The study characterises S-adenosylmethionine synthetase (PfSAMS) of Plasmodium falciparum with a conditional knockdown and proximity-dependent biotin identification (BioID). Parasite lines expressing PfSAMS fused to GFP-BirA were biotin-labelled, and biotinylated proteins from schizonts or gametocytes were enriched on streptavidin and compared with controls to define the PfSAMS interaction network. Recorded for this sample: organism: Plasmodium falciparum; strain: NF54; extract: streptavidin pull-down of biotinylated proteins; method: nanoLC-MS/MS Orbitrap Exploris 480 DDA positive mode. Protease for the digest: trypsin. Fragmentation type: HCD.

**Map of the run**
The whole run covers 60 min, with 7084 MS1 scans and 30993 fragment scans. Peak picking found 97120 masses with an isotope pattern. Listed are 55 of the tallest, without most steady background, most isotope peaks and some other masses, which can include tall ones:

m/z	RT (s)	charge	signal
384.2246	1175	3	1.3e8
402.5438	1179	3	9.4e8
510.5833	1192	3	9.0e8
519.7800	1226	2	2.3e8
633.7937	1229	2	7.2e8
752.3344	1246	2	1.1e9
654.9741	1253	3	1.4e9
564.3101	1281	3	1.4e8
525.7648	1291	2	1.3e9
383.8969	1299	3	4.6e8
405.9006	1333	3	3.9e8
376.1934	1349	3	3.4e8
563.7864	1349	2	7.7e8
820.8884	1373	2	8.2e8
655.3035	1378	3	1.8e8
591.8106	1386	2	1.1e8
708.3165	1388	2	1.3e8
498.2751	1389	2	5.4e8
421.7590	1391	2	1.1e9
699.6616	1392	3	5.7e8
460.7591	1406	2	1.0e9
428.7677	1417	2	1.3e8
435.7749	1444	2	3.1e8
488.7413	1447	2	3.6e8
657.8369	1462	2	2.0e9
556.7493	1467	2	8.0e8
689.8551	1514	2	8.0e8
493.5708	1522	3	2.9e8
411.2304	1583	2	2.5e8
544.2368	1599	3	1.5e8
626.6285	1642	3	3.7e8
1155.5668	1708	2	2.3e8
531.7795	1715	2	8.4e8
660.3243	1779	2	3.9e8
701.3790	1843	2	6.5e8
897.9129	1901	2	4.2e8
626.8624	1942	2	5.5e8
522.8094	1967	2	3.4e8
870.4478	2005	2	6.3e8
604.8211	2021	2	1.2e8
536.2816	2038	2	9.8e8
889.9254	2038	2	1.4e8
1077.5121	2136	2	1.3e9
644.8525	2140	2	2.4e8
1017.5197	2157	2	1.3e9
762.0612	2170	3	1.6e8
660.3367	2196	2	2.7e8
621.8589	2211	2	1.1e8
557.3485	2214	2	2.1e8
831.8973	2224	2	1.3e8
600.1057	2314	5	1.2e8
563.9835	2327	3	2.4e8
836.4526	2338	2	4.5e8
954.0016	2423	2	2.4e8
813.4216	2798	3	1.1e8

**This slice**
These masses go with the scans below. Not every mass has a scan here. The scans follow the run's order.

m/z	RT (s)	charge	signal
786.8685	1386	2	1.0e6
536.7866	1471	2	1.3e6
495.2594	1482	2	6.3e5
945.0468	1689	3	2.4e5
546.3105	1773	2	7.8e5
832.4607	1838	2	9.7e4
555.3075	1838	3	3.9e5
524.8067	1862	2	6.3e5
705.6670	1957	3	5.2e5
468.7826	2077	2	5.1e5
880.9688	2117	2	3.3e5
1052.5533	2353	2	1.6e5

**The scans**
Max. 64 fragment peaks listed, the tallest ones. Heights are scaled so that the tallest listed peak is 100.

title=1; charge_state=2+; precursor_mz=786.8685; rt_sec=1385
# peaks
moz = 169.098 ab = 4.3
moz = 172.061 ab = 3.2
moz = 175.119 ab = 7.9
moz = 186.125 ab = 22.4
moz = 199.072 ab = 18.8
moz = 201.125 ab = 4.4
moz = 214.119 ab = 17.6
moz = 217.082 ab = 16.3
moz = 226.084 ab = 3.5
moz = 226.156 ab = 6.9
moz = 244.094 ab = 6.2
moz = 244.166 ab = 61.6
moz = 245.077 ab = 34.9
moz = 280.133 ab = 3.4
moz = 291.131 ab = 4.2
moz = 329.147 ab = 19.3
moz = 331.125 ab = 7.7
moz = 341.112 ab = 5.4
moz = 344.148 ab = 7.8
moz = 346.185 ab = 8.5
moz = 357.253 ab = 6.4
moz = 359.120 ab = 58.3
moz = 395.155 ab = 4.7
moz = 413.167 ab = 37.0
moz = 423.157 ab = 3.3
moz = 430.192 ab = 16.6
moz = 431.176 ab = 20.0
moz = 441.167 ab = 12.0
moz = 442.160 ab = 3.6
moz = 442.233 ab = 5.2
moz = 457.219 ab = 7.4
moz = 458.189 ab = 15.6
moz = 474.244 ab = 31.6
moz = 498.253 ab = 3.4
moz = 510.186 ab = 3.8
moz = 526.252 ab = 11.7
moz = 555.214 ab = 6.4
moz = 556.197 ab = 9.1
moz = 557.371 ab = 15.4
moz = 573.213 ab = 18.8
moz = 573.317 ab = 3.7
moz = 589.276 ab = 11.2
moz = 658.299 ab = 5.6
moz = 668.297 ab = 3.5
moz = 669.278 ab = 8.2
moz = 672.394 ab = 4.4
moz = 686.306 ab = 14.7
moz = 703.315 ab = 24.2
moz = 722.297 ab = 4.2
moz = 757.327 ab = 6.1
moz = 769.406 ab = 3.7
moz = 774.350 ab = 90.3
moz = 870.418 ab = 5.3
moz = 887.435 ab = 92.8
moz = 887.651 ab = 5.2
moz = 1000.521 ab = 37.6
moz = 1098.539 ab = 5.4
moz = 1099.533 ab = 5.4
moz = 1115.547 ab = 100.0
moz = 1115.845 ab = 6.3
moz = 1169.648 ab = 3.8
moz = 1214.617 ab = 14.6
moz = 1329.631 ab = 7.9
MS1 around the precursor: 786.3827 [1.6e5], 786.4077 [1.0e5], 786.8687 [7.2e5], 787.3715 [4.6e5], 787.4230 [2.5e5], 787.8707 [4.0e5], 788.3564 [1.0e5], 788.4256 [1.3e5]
Ions assigned: 175.119 [y1]; 217.082 [internal EN(deam)-CO]; 226.084 [b2-H2O]; 244.094 [b2]; 245.077 [internal EN(deam)]; 331.125 [a3]; 341.112 [b3-H2O]; 344.148 [internal EN(deam)V]; 346.185 [y3]; 359.120 [b3]; 430.192 [a4]; 441.167 [b4-NH3]; 457.219 [y4-NH3]; 458.189 [b4]; 474.244 [y4]; 556.197 [b5-NH3]; 573.213 [b5]; 589.276 [y5]; 668.297 [b6-H2O]; 669.278 [b6-NH3]; 686.306 [b6]; 703.315 [y6]; 757.327 [y7-NH3]; 774.350 [y7]; 870.418 [b8]; 887.435 [y8]; 1000.521 [y9]; 1115.547 [y10]; 1214.617 [y11]; 1329.631 [y12]
Best match: NEN(deam)VDIIANDQGNR - 0.85; N(deam)ENVDIIANDQGNR - 0.15
The site of the modification is ambiguous.

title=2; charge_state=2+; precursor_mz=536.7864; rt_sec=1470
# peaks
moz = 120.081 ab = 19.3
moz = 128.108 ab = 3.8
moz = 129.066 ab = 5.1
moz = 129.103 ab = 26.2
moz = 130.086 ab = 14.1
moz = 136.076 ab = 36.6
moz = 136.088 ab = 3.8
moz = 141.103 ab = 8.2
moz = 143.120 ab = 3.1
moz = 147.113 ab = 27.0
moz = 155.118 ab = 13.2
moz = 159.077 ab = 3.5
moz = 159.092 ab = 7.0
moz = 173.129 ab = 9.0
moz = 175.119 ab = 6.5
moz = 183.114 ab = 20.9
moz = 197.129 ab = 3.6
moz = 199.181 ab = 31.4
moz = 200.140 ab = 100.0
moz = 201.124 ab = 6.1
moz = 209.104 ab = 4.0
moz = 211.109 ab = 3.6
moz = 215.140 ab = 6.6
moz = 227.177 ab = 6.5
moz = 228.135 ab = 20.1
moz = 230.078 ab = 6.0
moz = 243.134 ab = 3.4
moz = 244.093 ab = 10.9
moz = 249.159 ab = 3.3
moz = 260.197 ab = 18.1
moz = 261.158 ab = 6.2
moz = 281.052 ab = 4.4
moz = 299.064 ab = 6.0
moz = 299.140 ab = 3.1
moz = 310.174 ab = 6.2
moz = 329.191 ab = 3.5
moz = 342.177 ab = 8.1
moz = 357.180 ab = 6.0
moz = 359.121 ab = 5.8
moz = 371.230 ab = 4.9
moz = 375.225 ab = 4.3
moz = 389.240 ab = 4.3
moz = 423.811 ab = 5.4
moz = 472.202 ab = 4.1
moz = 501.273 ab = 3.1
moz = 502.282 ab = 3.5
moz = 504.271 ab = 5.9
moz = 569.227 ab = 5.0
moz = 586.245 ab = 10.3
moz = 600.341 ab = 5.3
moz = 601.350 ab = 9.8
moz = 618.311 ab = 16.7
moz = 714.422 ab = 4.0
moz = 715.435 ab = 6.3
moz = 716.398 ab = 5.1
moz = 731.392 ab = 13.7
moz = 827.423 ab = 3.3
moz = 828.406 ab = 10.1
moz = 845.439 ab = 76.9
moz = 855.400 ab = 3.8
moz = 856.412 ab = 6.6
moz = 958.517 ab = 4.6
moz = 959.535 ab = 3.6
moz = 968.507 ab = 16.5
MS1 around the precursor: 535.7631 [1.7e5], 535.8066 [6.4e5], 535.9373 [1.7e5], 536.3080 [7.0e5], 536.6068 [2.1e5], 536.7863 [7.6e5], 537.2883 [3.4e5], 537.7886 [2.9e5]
Ions assigned: 129.103 [y1-H2O]; 130.086 [y1-NH3]; 147.113 [y1]; 200.140 [a2]; 211.109 [b2-NH3]; 215.140 [internal EL-CO]; 228.135 [b2]; 230.078 [internal ND]; 243.134 [internal EL]; 260.197 [y2]; 342.177 [b3]; 359.121 [internal NDE]; 371.230 [y3-H2O]; 389.240 [y3]; 472.202 [internal INDE]; 504.271 [y4]; 618.311 [y5]; 731.392 [y6]; 827.423 [y7-H2O]; 828.406 [y7-NH3]; 845.439 [y7]; 958.517 [y8]
Best match: NININDELK - 0.99

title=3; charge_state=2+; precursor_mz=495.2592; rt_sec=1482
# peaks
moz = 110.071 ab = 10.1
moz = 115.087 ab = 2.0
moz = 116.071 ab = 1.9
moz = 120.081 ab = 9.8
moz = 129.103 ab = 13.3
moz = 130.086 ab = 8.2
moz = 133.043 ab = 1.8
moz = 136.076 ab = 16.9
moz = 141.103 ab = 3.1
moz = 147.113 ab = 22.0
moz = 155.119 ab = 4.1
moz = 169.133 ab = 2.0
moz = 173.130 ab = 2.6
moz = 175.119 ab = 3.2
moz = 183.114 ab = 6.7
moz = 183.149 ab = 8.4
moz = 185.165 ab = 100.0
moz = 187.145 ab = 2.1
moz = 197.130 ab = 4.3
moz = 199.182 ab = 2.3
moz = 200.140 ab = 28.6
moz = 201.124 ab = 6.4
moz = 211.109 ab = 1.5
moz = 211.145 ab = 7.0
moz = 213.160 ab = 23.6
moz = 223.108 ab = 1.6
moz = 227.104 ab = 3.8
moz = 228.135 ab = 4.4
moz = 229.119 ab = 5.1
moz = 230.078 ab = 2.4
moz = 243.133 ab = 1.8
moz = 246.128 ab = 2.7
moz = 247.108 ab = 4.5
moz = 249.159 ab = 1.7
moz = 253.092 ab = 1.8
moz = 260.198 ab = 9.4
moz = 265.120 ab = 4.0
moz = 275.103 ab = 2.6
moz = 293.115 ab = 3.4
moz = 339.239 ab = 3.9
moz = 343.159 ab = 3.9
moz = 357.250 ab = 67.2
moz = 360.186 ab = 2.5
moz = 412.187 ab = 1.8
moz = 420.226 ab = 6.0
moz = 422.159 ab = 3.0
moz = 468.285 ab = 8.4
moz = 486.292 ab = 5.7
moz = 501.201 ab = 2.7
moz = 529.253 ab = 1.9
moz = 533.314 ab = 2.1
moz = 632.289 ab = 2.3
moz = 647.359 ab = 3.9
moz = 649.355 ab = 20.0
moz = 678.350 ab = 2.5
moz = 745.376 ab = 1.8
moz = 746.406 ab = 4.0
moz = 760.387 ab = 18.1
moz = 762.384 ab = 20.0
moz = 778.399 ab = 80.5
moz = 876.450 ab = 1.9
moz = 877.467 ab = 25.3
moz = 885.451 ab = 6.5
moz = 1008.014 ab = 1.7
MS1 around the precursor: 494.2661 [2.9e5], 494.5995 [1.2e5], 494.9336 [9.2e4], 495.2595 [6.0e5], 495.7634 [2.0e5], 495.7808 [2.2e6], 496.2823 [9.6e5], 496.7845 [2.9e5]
Ions assigned: 129.103 [y1-H2O]; 130.086 [y1-NH3]; 133.043 [imm C(cam)]; 147.113 [y1]; 200.140 [a2]; 211.109 [b2-NH3]; 228.135 [b2]; 260.198 [y2]; 343.159 [b3]; 420.226 [y3]; 533.314 [y4]; 647.359 [y5]; 762.384 [y6]
Best match: NIDNLC(cam)LK - 0.99

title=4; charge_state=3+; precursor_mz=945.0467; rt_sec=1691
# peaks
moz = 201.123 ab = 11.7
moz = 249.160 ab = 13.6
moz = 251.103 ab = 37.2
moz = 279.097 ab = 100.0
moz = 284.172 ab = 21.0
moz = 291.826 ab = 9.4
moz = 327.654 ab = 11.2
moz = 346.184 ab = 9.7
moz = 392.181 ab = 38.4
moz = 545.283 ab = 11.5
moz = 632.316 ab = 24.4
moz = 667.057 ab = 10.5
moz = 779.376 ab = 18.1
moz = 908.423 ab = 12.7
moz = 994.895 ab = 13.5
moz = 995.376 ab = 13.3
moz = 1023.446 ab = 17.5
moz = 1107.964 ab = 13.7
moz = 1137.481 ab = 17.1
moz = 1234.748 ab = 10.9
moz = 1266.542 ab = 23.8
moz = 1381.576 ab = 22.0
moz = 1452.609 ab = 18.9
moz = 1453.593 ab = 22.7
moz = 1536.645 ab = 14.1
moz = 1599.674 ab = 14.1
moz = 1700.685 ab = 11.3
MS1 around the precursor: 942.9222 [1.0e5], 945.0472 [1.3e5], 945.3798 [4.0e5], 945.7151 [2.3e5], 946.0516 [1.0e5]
Ions assigned: 251.103 [a2]; 279.097 [b2]; 284.172 [y2]; 392.181 [b3]; 545.283 [y4]; 632.316 [y5]; 779.376 [y6]; 908.423 [y7]; 994.895 [y16-NH3 2+]; 1023.446 [y8]; 1137.481 [y9]; 1266.542 [y10]; 1381.576 [y11]; 1452.609 [y12]
Best match: YDLYGTDENYM(ox)ADENDEFSNFHK - 0.99

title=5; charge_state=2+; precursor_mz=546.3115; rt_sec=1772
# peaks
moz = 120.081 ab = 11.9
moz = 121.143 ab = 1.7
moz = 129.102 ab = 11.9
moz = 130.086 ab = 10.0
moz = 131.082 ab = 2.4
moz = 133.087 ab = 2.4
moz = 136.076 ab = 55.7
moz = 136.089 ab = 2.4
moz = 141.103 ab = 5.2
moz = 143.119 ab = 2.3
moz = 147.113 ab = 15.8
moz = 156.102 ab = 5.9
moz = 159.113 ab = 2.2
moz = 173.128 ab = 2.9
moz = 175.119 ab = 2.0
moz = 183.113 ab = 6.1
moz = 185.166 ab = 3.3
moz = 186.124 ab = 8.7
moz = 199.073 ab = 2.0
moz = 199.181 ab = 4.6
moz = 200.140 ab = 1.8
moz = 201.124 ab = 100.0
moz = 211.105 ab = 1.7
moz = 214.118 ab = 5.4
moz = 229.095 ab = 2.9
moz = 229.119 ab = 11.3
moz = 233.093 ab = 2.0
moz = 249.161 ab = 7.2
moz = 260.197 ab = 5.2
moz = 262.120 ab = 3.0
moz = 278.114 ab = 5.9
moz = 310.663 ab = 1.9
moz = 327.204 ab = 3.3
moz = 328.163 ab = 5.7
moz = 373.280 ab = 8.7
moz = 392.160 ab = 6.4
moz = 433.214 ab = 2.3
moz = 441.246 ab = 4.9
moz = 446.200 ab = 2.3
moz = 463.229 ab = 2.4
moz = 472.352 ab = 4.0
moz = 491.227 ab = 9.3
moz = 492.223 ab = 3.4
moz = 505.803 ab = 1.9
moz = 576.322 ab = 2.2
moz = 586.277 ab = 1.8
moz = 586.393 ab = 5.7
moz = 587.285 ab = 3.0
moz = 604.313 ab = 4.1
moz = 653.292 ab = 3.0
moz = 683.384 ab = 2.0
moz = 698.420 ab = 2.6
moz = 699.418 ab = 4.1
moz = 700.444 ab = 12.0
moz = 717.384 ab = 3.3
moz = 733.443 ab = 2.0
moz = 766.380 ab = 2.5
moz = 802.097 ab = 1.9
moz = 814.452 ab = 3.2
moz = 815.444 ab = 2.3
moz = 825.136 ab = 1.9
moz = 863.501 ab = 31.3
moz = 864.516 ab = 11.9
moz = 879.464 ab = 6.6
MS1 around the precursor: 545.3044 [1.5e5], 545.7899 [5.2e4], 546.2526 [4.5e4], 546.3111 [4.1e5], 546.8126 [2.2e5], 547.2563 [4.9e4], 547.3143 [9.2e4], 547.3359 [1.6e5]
Ions assigned: 129.102 [y1-H2O]; 130.086 [y1-NH3]; 136.076 [imm Y]; 147.113 [y1]; 186.124 [internal NV-CO]; 201.124 [a2]; 211.105 [b2-H2O]; 214.118 [internal NV]; 229.095 [internal NN]; 229.119 [b2]; 260.197 [y2]; 278.114 [internal YN]; 327.204 [internal NVL]; 328.163 [internal NNV]; 373.280 [y3]; 392.160 [internal YNN]; 441.246 [internal NNVL]; 472.352 [y4]; 491.227 [internal YNNV]; 586.393 [y5]; 700.444 [y6]; 863.501 [y7]
Best match: DIYNNVLIK - 0.99

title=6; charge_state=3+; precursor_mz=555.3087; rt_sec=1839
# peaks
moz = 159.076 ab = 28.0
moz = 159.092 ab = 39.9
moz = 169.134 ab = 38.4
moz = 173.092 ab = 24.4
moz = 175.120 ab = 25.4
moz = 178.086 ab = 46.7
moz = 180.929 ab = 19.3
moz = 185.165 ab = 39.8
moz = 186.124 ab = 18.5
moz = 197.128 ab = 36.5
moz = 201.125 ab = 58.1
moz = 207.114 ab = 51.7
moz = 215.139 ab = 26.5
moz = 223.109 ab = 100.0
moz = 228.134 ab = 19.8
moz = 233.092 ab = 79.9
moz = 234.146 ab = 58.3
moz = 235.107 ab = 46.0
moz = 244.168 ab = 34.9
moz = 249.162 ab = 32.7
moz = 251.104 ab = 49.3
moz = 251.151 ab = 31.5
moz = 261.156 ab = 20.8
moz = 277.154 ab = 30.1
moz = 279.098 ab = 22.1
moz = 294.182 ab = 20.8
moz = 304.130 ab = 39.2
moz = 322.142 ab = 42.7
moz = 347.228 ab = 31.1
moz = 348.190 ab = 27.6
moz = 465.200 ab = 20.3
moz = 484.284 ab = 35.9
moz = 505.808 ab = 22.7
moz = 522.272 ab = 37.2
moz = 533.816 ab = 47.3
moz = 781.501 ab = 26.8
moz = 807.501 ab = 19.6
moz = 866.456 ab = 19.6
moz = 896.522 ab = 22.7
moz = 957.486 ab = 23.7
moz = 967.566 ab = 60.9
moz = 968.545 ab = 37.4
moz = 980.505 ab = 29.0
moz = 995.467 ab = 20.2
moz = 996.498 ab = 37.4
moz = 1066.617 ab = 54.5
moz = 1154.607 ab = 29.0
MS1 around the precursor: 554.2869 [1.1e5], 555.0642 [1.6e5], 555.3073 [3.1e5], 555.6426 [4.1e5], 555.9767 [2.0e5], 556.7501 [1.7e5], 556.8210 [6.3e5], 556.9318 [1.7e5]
Ions assigned: 159.076 [internal SA]; 201.125 [internal IS]; 207.114 [internal AY-CO]; 215.139 [y4-NH3 2+]; 223.109 [a2]; 233.092 [b2-H2O]; 234.146 [y2]; 235.107 [internal AY]; 249.162 [internal YL-CO]; 251.104 [b2]; 277.154 [internal YL]; 304.130 [b3-H2O]; 322.142 [b3]; 347.228 [y3]; 484.284 [y9 2+]; 533.816 [y10 2+]; 781.501 [y7]; 896.522 [y8]; 967.566 [y9]; 1066.617 [y10]
Best match: YSAYLVADHVVVISK - 0.99

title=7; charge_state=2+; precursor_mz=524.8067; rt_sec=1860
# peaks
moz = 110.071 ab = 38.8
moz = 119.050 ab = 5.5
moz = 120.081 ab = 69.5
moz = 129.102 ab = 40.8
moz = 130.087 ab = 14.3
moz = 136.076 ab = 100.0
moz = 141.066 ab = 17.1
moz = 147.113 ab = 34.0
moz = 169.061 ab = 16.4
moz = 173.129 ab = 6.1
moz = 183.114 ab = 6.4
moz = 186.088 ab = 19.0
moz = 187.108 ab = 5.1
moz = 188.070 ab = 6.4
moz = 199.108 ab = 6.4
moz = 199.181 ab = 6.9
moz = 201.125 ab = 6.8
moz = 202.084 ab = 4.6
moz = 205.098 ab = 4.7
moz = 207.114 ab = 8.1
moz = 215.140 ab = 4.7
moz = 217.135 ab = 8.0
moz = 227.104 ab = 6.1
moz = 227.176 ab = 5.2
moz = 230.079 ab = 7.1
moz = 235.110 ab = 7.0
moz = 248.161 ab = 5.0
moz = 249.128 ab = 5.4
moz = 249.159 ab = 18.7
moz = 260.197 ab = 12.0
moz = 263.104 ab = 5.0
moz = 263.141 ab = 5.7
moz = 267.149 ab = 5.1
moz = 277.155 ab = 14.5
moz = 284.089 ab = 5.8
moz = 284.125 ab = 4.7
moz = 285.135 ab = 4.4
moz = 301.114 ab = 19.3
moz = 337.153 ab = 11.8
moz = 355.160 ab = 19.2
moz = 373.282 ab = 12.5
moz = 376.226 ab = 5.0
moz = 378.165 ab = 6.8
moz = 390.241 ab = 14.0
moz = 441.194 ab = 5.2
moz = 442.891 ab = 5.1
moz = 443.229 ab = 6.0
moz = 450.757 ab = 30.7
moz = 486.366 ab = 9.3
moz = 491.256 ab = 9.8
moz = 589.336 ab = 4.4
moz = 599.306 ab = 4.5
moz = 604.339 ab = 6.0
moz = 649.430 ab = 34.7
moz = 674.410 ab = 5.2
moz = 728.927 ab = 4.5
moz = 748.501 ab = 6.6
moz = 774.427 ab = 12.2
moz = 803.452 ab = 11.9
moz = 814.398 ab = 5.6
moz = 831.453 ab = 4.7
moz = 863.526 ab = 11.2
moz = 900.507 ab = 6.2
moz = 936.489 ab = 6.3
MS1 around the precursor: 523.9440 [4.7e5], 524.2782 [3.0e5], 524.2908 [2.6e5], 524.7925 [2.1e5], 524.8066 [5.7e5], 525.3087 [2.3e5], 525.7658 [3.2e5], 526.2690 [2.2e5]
Ions assigned: 129.102 [y1-H2O]; 130.087 [y1-NH3]; 136.076 [imm Y]; 147.113 [y1]; 169.061 [b2-NH3]; 186.088 [b2]; 260.197 [y2]; 284.089 [b3-NH3]; 301.114 [b3]; 373.282 [y3]; 376.226 [internal VYI]; 378.165 [internal DVY]; 390.241 [internal YIL]; 486.366 [y4]; 649.430 [y5]; 748.501 [y6]; 863.526 [y7]
Best match: ANDVYILIK - 0.99

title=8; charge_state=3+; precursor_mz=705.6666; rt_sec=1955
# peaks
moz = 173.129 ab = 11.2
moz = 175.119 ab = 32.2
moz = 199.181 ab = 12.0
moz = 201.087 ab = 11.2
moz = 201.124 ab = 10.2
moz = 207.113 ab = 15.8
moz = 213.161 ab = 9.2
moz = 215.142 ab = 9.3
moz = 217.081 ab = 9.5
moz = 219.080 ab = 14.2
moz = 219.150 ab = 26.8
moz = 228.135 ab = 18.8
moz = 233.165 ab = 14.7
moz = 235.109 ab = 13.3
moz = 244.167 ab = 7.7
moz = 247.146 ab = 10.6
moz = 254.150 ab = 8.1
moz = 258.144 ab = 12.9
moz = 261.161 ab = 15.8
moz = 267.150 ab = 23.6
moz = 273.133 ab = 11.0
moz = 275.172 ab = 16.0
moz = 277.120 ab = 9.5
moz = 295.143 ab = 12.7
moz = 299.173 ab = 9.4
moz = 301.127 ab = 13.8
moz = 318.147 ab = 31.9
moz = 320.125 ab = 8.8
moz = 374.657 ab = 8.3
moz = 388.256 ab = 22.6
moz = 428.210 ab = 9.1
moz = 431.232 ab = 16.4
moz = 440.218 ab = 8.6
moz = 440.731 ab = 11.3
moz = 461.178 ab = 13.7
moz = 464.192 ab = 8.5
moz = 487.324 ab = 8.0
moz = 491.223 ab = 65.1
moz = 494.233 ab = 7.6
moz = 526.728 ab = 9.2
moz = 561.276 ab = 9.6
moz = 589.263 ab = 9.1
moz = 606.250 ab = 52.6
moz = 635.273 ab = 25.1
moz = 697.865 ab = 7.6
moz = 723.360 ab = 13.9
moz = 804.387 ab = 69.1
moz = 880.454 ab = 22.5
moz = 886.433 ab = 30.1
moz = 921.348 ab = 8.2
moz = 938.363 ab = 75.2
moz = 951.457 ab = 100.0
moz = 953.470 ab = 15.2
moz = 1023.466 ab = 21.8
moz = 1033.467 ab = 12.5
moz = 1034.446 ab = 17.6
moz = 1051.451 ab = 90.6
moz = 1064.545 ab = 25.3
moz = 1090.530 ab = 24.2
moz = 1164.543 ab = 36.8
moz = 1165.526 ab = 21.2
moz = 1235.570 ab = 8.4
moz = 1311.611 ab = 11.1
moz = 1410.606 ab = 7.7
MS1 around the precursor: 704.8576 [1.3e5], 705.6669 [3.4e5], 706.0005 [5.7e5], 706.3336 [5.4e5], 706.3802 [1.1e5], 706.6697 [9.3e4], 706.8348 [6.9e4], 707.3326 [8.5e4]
Ions assigned: 175.119 [y1]; 217.081 [internal TD]; 219.150 [internal FV-CO]; 233.165 [internal IF-CO]; 247.146 [internal FV]; 261.161 [internal IF]; 273.133 [a2]; 301.127 [b2]; 374.657 [b6-H2O 2+]; 461.178 [b8-NH3 2+]; 464.192 [b3]; 491.223 [y4]; 606.250 [y5]; 804.387 [y7]; 921.348 [b8-NH3]; 938.363 [b8]; 951.457 [y8]; 1051.451 [b9]; 1064.545 [y9]; 1164.543 [b10]; 1311.611 [b11]
Best match: HYYSNTDGLIFVVDSNDR - 0.99

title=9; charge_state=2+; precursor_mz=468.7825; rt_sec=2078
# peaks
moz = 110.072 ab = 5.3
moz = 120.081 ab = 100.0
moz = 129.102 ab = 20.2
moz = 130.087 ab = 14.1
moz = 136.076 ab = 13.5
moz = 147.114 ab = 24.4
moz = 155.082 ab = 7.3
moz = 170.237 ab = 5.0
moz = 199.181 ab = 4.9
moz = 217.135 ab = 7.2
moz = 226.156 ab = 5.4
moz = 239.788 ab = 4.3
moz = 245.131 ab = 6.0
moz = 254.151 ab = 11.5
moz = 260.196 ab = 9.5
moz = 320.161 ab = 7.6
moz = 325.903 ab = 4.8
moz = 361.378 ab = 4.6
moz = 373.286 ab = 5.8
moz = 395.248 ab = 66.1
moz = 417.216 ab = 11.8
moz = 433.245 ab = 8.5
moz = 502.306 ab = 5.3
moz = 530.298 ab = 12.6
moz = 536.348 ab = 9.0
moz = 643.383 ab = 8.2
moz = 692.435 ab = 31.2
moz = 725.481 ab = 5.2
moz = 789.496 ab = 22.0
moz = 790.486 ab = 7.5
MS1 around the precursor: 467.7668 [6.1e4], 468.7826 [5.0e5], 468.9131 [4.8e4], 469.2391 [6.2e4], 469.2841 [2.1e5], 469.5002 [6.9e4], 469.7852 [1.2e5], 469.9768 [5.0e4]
Ions assigned: 120.081 [imm F]; 129.102 [y1-H2O]; 130.087 [y1-NH3]; 136.076 [imm Y]; 147.114 [y1]; 155.082 [internal PG]; 217.135 [a2]; 245.131 [b2]; 254.151 [internal PGV]; 260.196 [y2]; 320.161 [internal GVY]; 373.286 [y3]; 395.248 [y7 2+]; 417.216 [internal PGVY]; 433.245 [internal GVYL]; 530.298 [internal PGVYL]; 536.348 [y4]; 643.383 [internal PGVYLL]; 692.435 [y6]; 789.496 [y7]
Best match: FPGVYLLK - 0.99

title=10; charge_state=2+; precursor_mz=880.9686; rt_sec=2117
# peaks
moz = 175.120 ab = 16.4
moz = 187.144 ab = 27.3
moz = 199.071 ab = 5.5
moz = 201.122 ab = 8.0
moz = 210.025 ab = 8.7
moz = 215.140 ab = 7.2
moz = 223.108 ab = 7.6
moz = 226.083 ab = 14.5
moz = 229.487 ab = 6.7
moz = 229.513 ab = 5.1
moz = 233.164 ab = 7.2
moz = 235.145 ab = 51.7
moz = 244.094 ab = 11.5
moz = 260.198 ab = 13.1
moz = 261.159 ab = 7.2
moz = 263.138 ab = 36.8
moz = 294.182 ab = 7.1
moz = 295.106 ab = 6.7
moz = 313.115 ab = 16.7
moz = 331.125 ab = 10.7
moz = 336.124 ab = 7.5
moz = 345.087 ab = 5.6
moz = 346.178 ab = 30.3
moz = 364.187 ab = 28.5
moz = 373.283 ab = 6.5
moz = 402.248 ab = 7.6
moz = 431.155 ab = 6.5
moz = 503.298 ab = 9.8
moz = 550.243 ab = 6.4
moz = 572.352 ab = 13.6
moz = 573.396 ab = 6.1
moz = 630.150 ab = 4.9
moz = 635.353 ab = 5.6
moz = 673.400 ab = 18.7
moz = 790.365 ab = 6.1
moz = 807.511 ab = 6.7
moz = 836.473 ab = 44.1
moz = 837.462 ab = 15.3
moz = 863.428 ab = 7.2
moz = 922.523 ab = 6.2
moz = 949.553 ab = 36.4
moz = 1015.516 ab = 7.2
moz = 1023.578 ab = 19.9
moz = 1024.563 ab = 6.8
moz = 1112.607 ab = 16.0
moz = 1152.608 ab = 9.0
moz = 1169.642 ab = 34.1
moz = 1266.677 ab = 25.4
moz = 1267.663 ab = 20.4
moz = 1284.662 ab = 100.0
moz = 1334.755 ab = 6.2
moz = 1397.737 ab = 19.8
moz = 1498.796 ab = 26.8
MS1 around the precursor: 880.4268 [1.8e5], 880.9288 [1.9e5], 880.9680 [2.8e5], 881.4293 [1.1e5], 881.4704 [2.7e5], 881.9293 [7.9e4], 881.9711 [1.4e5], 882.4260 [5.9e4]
Ions assigned: 175.120 [y1]; 187.144 [internal TL-CO]; 215.140 [internal TL]; 235.145 [a2]; 263.138 [b2]; 346.178 [b3-H2O]; 364.187 [b3]; 402.248 [y3]; 572.352 [y5]; 673.400 [y6]; 836.473 [y7]; 949.553 [y8]; 1112.607 [y9]; 1152.608 [y10-NH3]; 1169.642 [y10]; 1284.662 [y11]; 1397.737 [y12]; 1498.796 [y13]
Best match: YVTLN(deam)GYIYTGLVQR - 0.99

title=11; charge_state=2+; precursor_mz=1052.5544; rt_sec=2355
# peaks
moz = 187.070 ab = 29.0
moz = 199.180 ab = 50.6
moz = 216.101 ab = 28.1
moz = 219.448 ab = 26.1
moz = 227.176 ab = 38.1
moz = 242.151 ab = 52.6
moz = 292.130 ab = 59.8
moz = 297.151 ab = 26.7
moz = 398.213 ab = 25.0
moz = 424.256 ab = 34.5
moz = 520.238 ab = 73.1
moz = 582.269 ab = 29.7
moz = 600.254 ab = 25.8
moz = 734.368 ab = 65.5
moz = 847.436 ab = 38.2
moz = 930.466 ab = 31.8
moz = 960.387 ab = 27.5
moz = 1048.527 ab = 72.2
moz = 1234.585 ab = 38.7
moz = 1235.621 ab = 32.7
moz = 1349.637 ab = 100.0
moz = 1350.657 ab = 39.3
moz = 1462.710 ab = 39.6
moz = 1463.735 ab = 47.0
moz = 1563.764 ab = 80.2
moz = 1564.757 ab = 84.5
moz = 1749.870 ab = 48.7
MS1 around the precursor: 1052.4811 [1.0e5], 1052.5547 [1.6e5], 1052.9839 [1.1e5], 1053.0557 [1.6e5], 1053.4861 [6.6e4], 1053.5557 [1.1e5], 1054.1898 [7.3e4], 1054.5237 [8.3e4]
Ions assigned: 199.180 [a2]; 227.176 [b2]; 242.151 [internal LQ]; 424.256 [b4-H2O]; 520.238 [y5]; 734.368 [y7]; 930.466 [y17-H2O 2+]; 1048.527 [y10]; 1349.637 [y12]; 1462.710 [y13]; 1563.764 [y14]; 1564.757 [y14 iso1]; 1749.870 [y16]
Best match: LLQSVTLDWSNLTLNSDGK - 0.99

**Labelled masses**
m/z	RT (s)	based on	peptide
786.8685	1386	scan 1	NEN(deam)VDIIANDQGNR (site uncertain)
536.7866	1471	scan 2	NININDELK
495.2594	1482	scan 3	NIDNLC(cam)LK
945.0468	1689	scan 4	YDLYGTDENYM(ox)ADENDEFSNFHK
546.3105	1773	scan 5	DIYNNVLIK
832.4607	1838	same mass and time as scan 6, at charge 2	YSAYLVADHVVVISK
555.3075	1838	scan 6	YSAYLVADHVVVISK
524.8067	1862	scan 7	ANDVYILIK
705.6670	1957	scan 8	HYYSNTDGLIFVVDSNDR
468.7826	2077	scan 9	FPGVYLLK
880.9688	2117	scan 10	YVTLN(deam)GYIYTGLVQR
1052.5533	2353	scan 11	LLQSVTLDWSNLTLNSDGK